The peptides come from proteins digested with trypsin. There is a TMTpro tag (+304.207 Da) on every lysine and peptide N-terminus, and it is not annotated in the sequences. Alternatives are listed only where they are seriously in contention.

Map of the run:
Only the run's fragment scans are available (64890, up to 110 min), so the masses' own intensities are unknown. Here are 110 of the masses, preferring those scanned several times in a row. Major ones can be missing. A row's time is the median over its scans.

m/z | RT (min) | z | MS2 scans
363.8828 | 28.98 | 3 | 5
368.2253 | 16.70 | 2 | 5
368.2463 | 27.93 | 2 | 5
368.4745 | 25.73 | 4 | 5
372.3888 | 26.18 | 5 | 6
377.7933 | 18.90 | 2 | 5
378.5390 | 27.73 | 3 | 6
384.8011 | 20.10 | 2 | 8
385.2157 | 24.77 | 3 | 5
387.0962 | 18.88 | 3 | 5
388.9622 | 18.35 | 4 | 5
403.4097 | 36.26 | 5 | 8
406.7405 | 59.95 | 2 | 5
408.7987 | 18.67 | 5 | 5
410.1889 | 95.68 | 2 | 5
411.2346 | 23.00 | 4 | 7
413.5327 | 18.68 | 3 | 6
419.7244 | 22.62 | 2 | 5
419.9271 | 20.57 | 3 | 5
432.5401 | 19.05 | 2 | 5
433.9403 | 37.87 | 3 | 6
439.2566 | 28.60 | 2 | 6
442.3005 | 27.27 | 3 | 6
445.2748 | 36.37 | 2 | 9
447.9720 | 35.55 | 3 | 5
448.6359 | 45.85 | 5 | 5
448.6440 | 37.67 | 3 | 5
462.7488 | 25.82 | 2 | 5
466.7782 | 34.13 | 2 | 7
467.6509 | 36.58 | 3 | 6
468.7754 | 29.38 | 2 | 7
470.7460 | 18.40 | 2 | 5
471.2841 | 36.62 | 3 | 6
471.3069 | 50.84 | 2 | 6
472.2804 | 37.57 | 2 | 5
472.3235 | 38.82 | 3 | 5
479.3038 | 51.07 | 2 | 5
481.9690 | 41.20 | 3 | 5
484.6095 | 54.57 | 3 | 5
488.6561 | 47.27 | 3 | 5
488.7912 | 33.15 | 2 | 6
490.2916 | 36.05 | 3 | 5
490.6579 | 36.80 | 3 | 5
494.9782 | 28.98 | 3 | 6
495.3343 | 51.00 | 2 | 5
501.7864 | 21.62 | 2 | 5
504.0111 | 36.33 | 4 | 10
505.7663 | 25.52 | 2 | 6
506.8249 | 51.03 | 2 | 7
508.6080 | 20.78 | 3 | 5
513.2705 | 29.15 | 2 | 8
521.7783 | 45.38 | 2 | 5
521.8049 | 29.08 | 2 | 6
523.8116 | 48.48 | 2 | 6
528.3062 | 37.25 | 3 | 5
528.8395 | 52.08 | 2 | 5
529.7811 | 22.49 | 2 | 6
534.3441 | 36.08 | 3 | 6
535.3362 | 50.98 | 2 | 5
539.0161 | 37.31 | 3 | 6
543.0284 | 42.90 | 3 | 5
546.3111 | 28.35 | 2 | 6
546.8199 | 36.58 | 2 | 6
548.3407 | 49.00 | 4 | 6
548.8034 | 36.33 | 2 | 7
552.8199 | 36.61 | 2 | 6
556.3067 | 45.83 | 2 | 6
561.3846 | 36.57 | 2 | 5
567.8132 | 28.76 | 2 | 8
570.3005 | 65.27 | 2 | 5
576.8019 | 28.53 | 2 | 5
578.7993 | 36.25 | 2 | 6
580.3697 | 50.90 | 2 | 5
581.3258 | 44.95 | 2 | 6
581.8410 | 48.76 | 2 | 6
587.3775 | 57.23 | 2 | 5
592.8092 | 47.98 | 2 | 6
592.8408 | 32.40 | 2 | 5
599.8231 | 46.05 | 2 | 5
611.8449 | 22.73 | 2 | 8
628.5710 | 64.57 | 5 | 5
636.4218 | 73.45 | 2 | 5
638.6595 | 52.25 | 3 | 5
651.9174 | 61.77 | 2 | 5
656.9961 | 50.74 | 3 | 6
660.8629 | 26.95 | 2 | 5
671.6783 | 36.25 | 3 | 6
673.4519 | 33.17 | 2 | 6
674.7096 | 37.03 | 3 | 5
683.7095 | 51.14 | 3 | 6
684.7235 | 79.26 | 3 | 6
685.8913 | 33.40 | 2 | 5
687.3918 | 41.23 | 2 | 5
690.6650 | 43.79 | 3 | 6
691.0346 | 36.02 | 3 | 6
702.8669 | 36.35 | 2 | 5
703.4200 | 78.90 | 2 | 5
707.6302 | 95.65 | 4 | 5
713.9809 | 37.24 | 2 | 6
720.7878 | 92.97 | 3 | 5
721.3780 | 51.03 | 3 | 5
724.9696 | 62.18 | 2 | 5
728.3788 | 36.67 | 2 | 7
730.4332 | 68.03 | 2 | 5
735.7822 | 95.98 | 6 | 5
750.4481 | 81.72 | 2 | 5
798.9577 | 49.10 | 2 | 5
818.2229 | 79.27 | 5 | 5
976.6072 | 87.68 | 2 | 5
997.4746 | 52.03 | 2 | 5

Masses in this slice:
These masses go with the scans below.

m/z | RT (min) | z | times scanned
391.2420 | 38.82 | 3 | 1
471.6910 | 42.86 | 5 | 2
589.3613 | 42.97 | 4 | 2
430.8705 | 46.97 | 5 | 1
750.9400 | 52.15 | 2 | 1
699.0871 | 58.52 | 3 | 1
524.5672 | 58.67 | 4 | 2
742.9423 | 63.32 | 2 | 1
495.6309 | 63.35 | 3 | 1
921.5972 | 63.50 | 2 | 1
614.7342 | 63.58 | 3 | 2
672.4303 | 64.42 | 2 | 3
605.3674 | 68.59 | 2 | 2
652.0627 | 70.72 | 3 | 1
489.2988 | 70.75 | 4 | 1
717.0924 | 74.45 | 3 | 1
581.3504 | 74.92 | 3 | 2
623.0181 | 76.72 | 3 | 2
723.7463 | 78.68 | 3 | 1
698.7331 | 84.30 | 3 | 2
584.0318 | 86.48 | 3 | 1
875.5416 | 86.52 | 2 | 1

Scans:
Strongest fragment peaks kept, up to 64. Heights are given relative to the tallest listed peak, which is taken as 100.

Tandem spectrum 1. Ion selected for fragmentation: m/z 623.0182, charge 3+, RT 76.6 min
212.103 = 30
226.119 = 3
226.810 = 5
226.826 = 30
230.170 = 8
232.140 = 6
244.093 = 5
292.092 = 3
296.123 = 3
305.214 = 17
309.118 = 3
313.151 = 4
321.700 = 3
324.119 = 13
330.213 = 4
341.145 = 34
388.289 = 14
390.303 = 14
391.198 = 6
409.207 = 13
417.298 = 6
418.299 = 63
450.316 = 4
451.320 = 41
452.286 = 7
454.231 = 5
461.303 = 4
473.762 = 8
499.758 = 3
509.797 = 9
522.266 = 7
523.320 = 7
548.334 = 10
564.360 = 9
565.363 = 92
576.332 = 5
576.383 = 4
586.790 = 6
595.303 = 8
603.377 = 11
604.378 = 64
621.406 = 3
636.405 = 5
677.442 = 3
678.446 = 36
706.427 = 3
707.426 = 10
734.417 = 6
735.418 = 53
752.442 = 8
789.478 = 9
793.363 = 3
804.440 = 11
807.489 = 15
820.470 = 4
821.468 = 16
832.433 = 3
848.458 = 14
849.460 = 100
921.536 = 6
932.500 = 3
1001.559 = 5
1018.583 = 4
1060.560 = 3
Annotated peaks:
mz,ion
451.320,y1
565.363,y2
678.446,y3
807.489,y4
921.536,y5
1018.583,y6
509.797,y6++
418.299,b1
604.378,b2
735.418,b3
849.460,b4
1060.560,b6
548.334,y2-NH3
789.478,y4-H2O
1001.559,y6-NH3
832.433,b4-NH3
390.303,a1
576.383,a2
707.426,a3
821.468,a4
212.103,internal-NP
244.093,internal-NE
341.145,internal-PNE
454.231,internal-PNEL
305.214,tag ion
Proposed peptides: {"IWMNPNELNK": "99%"}

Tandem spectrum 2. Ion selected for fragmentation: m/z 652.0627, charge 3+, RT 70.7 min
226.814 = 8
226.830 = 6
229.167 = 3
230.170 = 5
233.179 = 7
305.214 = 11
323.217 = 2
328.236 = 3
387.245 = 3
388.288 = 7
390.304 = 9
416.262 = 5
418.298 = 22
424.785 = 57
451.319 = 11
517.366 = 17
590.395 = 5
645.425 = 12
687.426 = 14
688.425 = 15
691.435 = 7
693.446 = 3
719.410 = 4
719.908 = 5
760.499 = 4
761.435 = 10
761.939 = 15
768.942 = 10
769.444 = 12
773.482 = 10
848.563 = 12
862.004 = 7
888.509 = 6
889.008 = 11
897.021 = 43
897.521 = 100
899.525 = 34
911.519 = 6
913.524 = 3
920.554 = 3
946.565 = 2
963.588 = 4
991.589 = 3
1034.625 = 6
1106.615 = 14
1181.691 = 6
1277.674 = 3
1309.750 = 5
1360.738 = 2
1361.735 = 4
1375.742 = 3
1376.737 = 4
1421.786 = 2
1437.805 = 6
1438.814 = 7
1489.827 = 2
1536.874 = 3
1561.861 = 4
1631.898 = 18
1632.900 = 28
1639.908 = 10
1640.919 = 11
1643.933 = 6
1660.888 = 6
Annotated peaks:
mz,ion
451.319,y1
848.563,y5
424.785,y5++
963.588,y6
1034.625,y7
1181.691,y8
1309.750,y9
1437.805,y10
719.410,y10++
1536.874,y11
768.942,y11++
418.298,b1
517.366,b2
645.425,b3
773.482,b4
920.554,b5
991.589,b6
1106.615,b7
590.395,y2-NH3
760.499,y4-NH3
946.565,y6-NH3
390.304,a1
305.214,tag ion
719.908,y10++ 13C
769.444,y11++ 13C
1438.814,y10 13C
Proposed peptides: {"LVQQFADAGIRK": "99%"}

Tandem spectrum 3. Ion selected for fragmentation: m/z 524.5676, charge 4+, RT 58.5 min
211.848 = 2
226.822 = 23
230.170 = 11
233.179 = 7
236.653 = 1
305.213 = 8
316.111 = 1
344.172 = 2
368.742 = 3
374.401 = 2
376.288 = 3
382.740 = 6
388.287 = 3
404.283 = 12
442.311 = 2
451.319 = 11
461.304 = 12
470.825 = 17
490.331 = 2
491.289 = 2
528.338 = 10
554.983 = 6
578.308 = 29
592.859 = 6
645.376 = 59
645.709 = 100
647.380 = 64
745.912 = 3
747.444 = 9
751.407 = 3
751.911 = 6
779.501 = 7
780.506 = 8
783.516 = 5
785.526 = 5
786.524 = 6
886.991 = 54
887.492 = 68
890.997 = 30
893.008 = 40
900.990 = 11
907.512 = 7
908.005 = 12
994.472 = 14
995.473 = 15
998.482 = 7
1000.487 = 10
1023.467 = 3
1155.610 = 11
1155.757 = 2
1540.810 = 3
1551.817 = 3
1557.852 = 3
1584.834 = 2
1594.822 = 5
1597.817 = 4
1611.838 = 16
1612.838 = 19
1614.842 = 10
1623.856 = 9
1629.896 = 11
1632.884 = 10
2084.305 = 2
Annotated peaks:
mz,ion
451.319,y1
442.311,y2++
470.825,y3++
528.338,y4++
592.859,y5++
404.283,b1
461.304,b2
382.740,b4++
1155.610,b7
578.308,b7++
747.444,b4-NH3
376.288,a1
305.213,tag ion
Proposed peptides: {"VGFRFEDGKK": "99%"}

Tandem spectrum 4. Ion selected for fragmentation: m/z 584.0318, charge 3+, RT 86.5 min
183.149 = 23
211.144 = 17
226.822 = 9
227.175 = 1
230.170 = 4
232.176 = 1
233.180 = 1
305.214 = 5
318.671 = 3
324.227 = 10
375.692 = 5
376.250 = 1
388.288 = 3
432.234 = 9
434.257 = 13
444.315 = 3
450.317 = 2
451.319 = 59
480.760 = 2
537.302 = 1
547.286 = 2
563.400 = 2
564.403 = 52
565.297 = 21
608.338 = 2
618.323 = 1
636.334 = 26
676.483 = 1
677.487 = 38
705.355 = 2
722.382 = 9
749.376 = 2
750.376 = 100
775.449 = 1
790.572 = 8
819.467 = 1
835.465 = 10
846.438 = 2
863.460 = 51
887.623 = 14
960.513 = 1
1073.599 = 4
Annotated peaks:
mz,ion
451.319,y1
564.403,y2
677.487,y3
790.572,y4
887.623,y5
444.315,y5++
434.257,b1
565.297,b2
636.334,b3
750.376,b4
863.460,b5
960.513,b6
1073.599,b7
547.286,b2-H2O
618.323,b3-H2O
846.438,b5-NH3
537.302,a2
608.338,a3
722.382,a4
835.465,a5
183.149,internal-LP-CO
211.144,internal-LP
227.175,internal-IL
324.227,internal-LPI
305.214,tag ion
Proposed peptides: {"EMANLPILLK": "99%"}

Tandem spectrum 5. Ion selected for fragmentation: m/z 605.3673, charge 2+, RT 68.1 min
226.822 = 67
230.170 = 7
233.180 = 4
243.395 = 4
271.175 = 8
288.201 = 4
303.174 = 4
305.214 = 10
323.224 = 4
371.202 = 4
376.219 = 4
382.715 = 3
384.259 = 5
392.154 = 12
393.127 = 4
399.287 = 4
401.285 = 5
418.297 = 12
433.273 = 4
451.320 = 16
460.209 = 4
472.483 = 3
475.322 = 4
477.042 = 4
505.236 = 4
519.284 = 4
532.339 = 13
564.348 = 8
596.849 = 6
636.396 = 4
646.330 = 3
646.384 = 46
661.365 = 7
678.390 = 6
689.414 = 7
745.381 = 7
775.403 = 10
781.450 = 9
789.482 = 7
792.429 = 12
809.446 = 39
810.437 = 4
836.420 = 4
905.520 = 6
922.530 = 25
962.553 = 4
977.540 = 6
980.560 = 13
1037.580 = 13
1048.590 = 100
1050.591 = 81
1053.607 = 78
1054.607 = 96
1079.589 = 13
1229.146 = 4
Annotated peaks:
mz,ion
288.201,y2
401.285,y3
564.348,y4
678.390,y5
792.429,y6
418.297,b1
532.339,b2
646.384,b3
809.446,b4
922.530,b5
271.175,y2-NH3
384.259,y3-NH3
661.365,y5-NH3
775.403,y6-NH3
781.450,a4
596.849,parent-NH3++
392.154,internal-NNY
505.236,internal-NNYL
305.214,tag ion
Proposed peptides: {"LNNYLLR": "99%"}

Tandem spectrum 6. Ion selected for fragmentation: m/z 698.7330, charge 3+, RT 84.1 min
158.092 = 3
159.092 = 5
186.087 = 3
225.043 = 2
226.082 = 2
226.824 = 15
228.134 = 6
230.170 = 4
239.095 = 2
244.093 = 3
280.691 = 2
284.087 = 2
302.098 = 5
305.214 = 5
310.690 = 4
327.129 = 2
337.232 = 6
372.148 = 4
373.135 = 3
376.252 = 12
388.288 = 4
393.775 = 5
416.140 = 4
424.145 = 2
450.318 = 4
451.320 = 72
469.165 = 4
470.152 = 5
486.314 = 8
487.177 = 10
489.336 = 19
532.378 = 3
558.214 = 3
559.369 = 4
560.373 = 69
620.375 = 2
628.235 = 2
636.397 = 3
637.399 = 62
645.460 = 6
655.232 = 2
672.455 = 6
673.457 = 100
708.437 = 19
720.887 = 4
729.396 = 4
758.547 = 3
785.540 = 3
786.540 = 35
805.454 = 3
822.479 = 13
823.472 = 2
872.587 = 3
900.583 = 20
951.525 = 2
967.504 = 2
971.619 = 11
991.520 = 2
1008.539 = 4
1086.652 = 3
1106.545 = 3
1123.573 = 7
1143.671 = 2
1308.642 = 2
Annotated peaks:
mz,ion
451.320,y1
637.399,y2
708.437,y3
822.479,y4
951.525,y5
1008.539,y6
1123.573,y7
1308.642,y9
376.252,b1
489.336,b2
560.373,b3
673.457,b4
786.540,b5
900.583,b6
971.619,b7
1086.652,b8
1143.671,b9
620.375,y2-NH3
310.690,y2-NH3++
805.454,y4-NH3
991.520,y6-NH3
1106.545,y7-NH3
532.378,a3
645.460,a4
758.547,a5
872.587,a6
158.092,internal-NA-CO
186.087,internal-NA
226.082,internal-EN-H2O
228.134,internal-LN
244.093,internal-EN
284.087,internal-N[Deamidated]GE-H2O
302.098,internal-N[Deamidated]GE
373.135,internal-AN[Deamidated]GE
416.140,internal-N[Deamidated]GEN
159.092,imm(W)
305.214,tag ion
Proposed peptides: {"ALALLNAN[Deamidated]GENAWK": "99%"}

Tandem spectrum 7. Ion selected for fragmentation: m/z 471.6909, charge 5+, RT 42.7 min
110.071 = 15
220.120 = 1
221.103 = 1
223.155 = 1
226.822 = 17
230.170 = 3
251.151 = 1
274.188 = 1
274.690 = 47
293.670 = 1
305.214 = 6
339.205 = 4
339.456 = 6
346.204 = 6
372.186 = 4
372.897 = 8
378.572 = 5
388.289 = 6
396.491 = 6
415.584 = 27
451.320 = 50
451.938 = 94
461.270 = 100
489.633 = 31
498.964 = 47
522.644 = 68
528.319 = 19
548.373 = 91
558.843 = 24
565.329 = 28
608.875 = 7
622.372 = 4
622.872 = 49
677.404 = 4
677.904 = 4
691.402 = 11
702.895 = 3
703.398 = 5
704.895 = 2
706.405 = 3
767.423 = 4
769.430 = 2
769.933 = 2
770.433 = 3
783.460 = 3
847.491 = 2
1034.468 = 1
Annotated peaks:
mz,ion
451.320,y1
548.373,y2
274.690,y2++
558.843,b4++
372.897,b4+++
622.872,b5++
415.584,b5+++
691.402,b6++
461.270,b6+++
498.964,b7+++
783.460,b8++
522.644,b8+++
847.491,b9++
565.329,b9+++
223.155,internal-HL-CO
251.151,internal-HL
339.205,internal-QLP
110.071,imm(H)
305.214,tag ion
Proposed peptides: {"NKHQQHLAQLPK": "98%"}

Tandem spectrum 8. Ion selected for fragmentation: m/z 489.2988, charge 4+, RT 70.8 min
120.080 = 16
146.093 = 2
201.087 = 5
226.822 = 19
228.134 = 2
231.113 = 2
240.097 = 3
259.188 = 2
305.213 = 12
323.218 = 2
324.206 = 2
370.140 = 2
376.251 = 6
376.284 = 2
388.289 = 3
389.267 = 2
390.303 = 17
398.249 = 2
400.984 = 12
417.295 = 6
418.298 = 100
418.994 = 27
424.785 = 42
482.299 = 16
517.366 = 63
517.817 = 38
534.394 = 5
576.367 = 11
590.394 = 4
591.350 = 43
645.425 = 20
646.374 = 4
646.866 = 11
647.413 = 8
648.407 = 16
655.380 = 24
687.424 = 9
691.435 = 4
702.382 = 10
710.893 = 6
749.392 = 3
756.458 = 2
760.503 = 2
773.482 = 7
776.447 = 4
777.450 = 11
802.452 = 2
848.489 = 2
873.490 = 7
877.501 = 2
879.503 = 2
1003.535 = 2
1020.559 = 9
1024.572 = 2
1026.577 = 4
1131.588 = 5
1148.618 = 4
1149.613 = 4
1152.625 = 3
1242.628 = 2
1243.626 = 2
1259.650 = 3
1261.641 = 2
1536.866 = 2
The same neutral mass as scan 2, at another charge and at about the same time. The peaks in common include that scan's b1, b2, b3, b4, y5++ and y11.
Annotated peaks:
mz,ion
389.267,y4++
424.785,y5++
482.299,y6++
517.817,y7++
591.350,y8++
655.380,y9++
1536.866,y11
418.298,b1
517.366,b2
645.425,b3
773.482,b4
590.394,y2-NH3
760.503,y4-NH3
646.374,y9-H2O++
646.866,y9-NH3++
710.893,y10-NH3++
756.458,b4-NH3
390.303,a1
228.134,internal-VQ
398.249,internal-AGIR
120.080,imm(F)
305.213,tag ion
Proposed peptides: {"LVQQFADAGIRK": "99%"}

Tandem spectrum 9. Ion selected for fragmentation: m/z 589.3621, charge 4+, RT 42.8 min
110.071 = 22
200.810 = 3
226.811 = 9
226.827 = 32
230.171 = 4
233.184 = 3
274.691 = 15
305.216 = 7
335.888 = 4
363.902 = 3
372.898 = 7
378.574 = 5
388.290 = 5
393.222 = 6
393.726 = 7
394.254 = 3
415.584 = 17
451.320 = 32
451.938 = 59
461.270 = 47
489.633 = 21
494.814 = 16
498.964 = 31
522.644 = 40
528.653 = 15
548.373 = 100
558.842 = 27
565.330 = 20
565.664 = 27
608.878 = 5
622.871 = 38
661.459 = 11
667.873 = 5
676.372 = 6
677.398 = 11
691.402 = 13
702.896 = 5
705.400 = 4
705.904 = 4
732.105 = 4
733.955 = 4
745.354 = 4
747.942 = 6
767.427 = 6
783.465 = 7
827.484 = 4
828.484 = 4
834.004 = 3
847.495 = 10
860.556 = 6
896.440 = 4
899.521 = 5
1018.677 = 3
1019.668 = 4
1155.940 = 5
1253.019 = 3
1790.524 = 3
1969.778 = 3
The same neutral mass as scan 7, in a different charge state and at about the same time. Shared peaks include scan 7's b7+++, b8++, b8+++, b9++, b9+++, y1, y2 and y2++.
Annotated peaks:
mz,ion
451.320,y1
548.373,y2
274.691,y2++
661.459,y3
860.556,y5
494.814,b3++
558.842,b4++
372.898,b4+++
622.871,b5++
415.584,b5+++
691.402,b6++
461.270,b6+++
747.942,b7++
498.964,b7+++
783.465,b8++
522.644,b8+++
847.495,b9++
565.330,b9+++
110.071,imm(H)
305.216,tag ion
565.664,b9+++ 13C
Proposed peptides: {"NKHQQHLAQLPK": "99%"}

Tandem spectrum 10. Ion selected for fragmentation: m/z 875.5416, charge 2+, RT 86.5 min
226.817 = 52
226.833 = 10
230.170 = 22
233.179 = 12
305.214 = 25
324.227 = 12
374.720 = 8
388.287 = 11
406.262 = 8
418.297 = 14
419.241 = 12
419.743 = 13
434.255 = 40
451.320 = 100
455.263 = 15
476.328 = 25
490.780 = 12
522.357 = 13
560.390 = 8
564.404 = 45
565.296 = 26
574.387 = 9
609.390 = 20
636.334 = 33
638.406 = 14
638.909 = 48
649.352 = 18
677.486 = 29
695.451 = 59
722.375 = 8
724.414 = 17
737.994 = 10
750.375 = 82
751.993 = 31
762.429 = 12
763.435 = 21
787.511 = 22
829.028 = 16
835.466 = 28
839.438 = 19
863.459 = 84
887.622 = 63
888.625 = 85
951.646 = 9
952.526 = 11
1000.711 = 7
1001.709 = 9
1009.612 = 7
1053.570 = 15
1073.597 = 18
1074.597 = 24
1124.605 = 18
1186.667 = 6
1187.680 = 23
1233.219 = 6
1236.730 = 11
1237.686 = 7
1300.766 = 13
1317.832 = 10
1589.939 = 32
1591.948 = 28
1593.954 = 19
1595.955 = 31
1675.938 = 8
The same neutral mass as scan 4, at another charge and at about the same time. The peaks in common include that scan's b3, b4, b5, b7, y1, y2, y3 and y5.
Annotated peaks:
mz,ion
451.320,y1
564.404,y2
677.486,y3
887.622,y5
1000.711,y6
434.255,b1
565.296,b2
636.334,b3
750.375,b4
863.459,b5
1073.597,b7
406.262,a1
722.375,a4
835.466,a5
324.227,internal-LPI
305.214,tag ion
1001.709,y6 13C
1074.597,b7 13C
Proposed peptides: {"EMANLPILLK": "99%"}
Further peaks fit a co-eluting peptide: LTKPVELIATLDDSAK/3 at m/z 876.20, with y2 522.357, y3 609.390, y4 724.414, y5 839.438, b3 951.646, y6 952.526, y7 1053.570, y8 1124.605, y9 1237.686, y13 1675.938

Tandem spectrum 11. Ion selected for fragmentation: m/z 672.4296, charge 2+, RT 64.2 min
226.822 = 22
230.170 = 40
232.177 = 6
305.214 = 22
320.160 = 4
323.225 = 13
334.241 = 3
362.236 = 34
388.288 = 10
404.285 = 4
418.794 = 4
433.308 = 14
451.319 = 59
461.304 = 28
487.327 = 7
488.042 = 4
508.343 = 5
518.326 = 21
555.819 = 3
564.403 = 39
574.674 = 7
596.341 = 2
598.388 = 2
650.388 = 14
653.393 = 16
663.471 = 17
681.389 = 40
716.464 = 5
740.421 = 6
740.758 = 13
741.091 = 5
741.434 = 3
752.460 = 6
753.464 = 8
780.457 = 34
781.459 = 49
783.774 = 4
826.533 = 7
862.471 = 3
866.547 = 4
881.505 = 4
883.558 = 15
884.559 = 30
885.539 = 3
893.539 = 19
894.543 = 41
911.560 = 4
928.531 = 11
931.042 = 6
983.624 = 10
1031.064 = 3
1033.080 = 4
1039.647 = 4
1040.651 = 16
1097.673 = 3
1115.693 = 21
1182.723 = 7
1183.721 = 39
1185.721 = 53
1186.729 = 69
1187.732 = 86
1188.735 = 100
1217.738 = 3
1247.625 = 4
Annotated peaks:
mz,ion
451.319,y1
564.403,y2
663.471,y3
826.533,y4
883.558,y5
362.236,b1
461.304,b2
518.326,b3
681.389,b4
780.457,b5
893.539,b6
334.241,a1
433.308,a2
653.393,a4
752.460,a5
320.160,internal-VGY
305.214,tag ion
Proposed peptides: {"GVGYVLK": "99%"}

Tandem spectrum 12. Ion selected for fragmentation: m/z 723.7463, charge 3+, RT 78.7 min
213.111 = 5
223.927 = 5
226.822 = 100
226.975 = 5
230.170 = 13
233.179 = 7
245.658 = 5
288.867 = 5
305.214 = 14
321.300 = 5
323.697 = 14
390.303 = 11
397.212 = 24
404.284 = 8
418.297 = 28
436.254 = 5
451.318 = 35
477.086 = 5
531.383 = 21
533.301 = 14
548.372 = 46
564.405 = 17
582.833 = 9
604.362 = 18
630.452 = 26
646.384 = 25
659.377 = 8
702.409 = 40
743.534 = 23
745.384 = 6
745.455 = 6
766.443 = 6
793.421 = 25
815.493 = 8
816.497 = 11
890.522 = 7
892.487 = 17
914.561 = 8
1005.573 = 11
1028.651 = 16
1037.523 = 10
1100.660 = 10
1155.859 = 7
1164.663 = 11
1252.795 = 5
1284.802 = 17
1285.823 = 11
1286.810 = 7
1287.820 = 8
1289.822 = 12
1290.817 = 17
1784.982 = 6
Annotated peaks:
mz,ion
451.318,y1
564.405,y2
1164.663,y7
582.833,y7++
533.301,b3
646.384,b4
793.421,b5
892.487,b6
1005.573,b7
890.522,y5-CH4SO
1100.660,y7-CH4SO
305.214,tag ion
Proposed peptides: {"GGNLM[Oxidation]VLPLDQM[Oxidation]LK": "99%"}

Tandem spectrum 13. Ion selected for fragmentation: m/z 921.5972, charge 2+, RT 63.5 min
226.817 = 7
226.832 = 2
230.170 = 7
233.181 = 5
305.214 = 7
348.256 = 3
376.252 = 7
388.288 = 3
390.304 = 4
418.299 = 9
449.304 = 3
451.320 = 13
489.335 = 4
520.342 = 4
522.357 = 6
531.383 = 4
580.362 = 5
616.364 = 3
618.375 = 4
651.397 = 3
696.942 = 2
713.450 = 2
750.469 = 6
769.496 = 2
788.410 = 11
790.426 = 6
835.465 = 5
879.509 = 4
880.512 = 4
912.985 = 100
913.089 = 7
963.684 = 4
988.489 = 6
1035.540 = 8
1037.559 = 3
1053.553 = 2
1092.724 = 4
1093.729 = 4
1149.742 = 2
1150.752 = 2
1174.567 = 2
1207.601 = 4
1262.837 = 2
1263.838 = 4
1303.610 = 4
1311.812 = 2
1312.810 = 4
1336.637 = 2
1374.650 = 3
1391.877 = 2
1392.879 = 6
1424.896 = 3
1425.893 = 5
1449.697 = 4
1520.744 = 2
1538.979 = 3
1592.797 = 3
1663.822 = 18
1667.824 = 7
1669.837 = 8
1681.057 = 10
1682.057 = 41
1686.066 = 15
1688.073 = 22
Annotated peaks:
mz,ion
451.320,y1
580.362,y2
750.469,y4
879.509,y5
1311.812,y6
1424.896,y7
418.299,b1
531.383,b2
963.684,b3
1092.724,b4
1149.742,b5
1262.837,b6
1391.877,b7
390.304,a1
913.089,parent-NH3++
305.214,tag ion
880.512,y5 13C
1093.729,b4 13C
1150.752,b5 13C
1425.893,y7 13C
Proposed peptides: {"ILKEGIEK": "90%"}

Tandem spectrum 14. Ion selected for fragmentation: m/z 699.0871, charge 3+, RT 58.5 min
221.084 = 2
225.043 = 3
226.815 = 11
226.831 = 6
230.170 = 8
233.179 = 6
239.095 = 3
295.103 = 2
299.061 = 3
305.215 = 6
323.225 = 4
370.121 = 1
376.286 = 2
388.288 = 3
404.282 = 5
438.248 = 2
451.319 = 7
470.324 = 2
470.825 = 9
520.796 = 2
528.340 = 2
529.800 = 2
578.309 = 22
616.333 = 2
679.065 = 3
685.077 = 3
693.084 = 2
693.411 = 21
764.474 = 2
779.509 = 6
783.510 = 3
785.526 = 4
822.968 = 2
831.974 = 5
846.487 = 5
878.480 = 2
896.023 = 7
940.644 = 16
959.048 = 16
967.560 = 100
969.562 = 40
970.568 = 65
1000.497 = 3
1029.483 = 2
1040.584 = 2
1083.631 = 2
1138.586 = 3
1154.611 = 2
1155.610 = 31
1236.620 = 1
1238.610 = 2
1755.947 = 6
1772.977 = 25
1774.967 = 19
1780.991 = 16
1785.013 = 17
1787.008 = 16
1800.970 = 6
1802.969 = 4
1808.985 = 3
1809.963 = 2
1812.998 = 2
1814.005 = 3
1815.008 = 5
Same neutral mass as scan 3, at another charge and at about the same time. Shared peaks include scan 3's b1, b7, b7++, y1, y3++ and y4++.
Annotated peaks:
mz,ion
451.319,y1
940.644,y3
470.825,y3++
528.340,y4++
846.487,y9++
404.282,b1
764.474,b4
1040.584,b6
520.796,b6++
1155.610,b7
578.309,b7++
822.968,b9++
1138.586,b7-NH3
376.286,a1
693.084,parent-H2O+++
693.411,parent-NH3+++
305.215,tag ion
Proposed peptides: {"VGFRFEDGKK": "99%"}

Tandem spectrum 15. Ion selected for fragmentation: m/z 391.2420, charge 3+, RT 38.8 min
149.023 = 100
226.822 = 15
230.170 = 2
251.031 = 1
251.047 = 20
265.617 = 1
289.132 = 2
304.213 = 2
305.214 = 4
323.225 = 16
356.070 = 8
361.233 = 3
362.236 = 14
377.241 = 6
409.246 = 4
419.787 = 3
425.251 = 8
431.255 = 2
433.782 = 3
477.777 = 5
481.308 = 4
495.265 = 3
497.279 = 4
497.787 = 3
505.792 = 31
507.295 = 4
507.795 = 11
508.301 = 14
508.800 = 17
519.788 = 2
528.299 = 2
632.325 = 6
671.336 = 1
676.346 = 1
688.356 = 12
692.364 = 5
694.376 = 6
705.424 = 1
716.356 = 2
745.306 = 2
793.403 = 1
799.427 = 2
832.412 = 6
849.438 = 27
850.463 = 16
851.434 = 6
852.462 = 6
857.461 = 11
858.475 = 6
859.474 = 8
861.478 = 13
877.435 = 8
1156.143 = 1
Annotated peaks: no ion series assigned
Proposed peptides: unknown

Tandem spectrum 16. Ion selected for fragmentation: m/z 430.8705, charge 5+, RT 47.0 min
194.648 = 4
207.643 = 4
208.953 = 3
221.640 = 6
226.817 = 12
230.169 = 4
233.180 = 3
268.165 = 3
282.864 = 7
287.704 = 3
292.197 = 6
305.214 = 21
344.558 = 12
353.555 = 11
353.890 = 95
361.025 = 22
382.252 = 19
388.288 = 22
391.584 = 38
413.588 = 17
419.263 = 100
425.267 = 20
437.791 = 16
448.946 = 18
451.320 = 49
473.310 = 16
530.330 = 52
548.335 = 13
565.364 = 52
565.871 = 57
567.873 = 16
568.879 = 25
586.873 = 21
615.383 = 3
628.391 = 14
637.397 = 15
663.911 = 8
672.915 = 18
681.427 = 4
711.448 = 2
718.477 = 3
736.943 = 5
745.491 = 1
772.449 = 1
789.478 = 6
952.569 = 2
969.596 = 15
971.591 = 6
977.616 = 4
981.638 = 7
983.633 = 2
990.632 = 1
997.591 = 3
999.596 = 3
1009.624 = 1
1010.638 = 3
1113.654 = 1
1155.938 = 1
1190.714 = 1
Annotated peaks:
mz,ion
451.320,y1
565.364,y2
221.640,b1++
437.791,b2++
292.197,b2+++
473.310,b3++
530.330,b4++
353.890,b4+++
586.873,b5++
391.584,b5+++
637.397,b6++
425.267,b6+++
672.915,b7++
448.946,b7+++
736.943,b8++
548.335,y2-NH3
789.478,y4-NH3
628.391,b6-H2O++
663.911,b7-H2O++
305.214,tag ion
Proposed peptides: {"HKANLTAQINK": "99%"}

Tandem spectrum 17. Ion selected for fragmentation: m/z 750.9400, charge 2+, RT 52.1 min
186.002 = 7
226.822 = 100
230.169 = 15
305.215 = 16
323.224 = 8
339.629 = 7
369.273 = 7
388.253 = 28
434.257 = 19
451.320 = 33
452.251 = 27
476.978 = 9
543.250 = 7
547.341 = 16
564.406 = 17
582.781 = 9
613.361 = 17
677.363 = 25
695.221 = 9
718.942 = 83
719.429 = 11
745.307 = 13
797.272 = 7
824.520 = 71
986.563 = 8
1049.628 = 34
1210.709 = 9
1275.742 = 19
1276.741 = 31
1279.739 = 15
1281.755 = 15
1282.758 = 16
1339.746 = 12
Annotated peaks:
mz,ion
451.320,y1
564.406,y2
824.520,y4
1049.628,y6
452.251,b1
677.363,b3
613.361,b3-CH4SO
986.563,b6-CH4SO
718.942,parent-CH4SO++
305.215,tag ion
Proposed peptides: {"M[Oxidation]PQPYIK": "95%"}

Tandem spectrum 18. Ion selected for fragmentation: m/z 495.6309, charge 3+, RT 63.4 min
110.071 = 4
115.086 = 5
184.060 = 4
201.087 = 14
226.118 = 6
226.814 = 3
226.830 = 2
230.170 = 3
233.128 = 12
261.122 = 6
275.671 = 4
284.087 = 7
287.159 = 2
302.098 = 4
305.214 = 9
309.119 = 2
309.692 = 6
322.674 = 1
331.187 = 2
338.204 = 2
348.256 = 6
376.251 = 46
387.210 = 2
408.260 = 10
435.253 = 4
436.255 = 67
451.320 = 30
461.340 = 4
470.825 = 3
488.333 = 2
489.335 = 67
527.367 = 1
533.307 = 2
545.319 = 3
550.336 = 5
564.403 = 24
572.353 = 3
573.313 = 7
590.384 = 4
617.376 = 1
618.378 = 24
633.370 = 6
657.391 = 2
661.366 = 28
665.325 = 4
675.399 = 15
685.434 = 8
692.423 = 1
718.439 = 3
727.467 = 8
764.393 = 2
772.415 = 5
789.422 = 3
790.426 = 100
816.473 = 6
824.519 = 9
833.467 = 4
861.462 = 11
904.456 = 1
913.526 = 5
Relative to scan 17, the neutral mass is about 15.99 Da lighter. Shared peaks include scan 17's y1, y2 and y4. Moved by the same mass: scan 17's b1 to 436.255, b3 to 661.366.
Annotated peaks:
mz,ion
451.320,y1
564.403,y2
727.467,y3
824.519,y4
436.255,b1
533.307,b2
661.366,b3
904.456,b5-NH3
408.260,a1
633.370,a3
305.214,tag ion
Proposed peptides: {"MPQPYIK": "99%"}
Further peaks fit a co-eluting peptide: MHPMLNIAVR/3 at m/z 495.95, with y5 572.353, b2 573.313, y6 685.434, y7 816.473, y8 913.526

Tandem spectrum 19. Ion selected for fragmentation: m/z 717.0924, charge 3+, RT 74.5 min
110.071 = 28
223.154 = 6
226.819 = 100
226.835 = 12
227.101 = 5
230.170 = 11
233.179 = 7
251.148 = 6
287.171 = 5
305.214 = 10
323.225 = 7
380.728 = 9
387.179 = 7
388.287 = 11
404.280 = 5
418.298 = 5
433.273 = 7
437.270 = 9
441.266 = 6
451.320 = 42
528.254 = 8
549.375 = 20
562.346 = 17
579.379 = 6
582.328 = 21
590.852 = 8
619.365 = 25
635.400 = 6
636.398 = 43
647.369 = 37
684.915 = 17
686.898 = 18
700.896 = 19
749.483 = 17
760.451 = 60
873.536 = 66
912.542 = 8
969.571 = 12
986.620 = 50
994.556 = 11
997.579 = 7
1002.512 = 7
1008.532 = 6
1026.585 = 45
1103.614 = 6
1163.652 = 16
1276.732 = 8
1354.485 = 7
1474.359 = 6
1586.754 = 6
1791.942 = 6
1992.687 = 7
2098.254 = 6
Annotated peaks:
mz,ion
451.320,y1
579.379,y2
636.398,y3
749.483,y4
912.542,y5
969.571,y6
1026.585,y7
1163.652,y8
582.328,y8++
1276.732,y9
433.273,b1
647.369,b3
760.451,b4
873.536,b5
986.620,b6
562.346,b7++
590.852,b8++
619.365,b9++
700.896,b10++
686.898,y10-NH3++
223.154,internal-IH-CO
251.148,internal-IH
110.071,imm(H)
305.214,tag ion
Proposed peptides: {"QVDLIIHGGYLGQK": "99%"}

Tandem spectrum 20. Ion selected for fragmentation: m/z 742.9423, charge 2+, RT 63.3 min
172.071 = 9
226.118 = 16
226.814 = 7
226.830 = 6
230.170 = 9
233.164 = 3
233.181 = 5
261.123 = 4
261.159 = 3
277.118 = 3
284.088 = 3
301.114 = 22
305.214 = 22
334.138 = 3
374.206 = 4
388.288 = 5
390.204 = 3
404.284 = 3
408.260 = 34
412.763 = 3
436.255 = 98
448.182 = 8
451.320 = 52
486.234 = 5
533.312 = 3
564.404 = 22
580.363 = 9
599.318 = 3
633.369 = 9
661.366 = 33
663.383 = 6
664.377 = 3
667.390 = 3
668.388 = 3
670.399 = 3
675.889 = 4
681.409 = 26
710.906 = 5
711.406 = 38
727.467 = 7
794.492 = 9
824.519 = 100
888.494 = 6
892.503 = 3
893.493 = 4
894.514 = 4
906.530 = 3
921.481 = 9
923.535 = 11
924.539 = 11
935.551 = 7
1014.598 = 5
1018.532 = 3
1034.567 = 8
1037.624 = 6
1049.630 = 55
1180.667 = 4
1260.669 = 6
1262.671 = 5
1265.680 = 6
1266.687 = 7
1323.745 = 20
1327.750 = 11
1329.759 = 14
The same neutral mass as scan 18, in a different charge state and at about the same time. Shared peaks include scan 18's b1, b2, b3, y1, y2, y3 and y4.
Annotated peaks:
mz,ion
451.320,y1
564.404,y2
727.467,y3
824.519,y4
412.763,y4++
1049.630,y6
436.255,b1
533.312,b2
661.366,b3
921.481,b5
1034.567,b6
935.551,y5-NH3
408.260,a1
633.369,a3
893.493,a5
226.118,internal-PQ
261.123,internal-PY
374.206,internal-PYI
486.234,internal-PQPY
599.318,internal-PQPYI
305.214,tag ion
Proposed peptides: {"MPQPYIK": "99%"}

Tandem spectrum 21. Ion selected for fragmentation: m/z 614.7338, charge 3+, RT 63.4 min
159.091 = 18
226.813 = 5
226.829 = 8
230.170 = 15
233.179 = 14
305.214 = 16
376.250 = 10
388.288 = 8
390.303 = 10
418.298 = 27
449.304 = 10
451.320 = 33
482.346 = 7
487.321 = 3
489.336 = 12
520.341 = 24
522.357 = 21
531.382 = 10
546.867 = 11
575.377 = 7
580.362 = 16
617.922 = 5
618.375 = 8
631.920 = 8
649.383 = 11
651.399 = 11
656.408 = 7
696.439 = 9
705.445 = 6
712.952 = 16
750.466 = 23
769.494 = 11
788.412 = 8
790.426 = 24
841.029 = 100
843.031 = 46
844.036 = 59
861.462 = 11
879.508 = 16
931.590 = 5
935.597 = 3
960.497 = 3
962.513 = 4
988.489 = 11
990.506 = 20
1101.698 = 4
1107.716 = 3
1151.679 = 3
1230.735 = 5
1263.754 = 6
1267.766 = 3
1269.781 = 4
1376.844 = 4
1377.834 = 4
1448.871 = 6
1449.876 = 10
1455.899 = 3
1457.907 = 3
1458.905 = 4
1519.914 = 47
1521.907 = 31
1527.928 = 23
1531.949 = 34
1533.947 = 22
Same neutral mass as scan 13, in a different charge state and at about the same time. The peaks in common include scan 13's b1, b2, y1, y2, y4 and y5.
Annotated peaks:
mz,ion
451.320,y1
580.362,y2
750.466,y4
879.508,y5
656.408,y6++
712.952,y7++
418.298,b1
531.382,b2
482.346,b3++
546.867,b4++
575.377,b5++
631.920,b6++
696.439,b7++
390.303,a1
305.214,tag ion
Proposed peptides: {"ILKEGIEK": "99%"}

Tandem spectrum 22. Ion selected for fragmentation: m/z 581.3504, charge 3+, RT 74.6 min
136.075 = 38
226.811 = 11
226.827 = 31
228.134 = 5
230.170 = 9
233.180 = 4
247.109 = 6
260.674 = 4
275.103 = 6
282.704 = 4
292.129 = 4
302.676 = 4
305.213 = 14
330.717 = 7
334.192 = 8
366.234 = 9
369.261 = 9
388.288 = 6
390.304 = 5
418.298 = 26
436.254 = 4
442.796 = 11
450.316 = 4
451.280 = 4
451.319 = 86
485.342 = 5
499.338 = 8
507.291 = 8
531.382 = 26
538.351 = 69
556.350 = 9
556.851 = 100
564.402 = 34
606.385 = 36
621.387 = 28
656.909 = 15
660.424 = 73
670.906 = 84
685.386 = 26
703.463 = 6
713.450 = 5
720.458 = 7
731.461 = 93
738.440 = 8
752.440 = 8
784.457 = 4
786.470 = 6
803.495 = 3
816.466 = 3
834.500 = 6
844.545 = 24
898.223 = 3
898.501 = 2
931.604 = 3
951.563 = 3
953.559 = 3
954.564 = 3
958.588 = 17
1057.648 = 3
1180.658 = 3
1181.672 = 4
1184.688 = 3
Annotated peaks:
mz,ion
451.319,y1
538.351,y2
685.386,y3
784.457,y4
898.501,y5
418.298,b1
531.382,b2
660.424,b3
731.461,b4
844.545,b5
958.588,b6
1057.648,b7
260.674,y2-H2O++
621.387,y3-CH4SO
334.192,y3-H2O++
720.458,y4-CH4SO
834.500,y5-CH4SO
713.450,b4-H2O
390.304,a1
703.463,a4
228.134,internal-IN
247.109,internal-VM[Oxidation]
305.213,tag ion
Proposed peptides: {"LIEAINVM[Oxidation]SK": "99%"}

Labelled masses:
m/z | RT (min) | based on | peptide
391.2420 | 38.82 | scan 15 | unassigned
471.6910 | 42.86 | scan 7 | NKHQQHLAQLPK
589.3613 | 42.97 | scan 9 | NKHQQHLAQLPK
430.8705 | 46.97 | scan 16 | HKANLTAQINK
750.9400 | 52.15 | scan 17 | M[Oxidation]PQPYIK
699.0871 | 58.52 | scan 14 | VGFRFEDGKK
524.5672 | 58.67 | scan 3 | VGFRFEDGKK
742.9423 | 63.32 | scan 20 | MPQPYIK
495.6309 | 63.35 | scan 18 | MPQPYIK
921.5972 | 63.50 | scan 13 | ILKEGIEK
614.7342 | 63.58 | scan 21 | ILKEGIEK
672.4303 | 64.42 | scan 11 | GVGYVLK
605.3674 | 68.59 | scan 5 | LNNYLLR
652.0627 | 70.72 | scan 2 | LVQQFADAGIRK
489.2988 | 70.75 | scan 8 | LVQQFADAGIRK
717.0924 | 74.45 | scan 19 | QVDLIIHGGYLGQK
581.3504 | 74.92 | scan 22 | LIEAINVM[Oxidation]SK
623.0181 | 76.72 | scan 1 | IWMNPNELNK
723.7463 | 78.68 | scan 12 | GGNLM[Oxidation]VLPLDQM[Oxidation]LK
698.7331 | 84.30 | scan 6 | ALALLNAN[Deamidated]GENAWK
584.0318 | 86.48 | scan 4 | EMANLPILLK
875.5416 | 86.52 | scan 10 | EMANLPILLK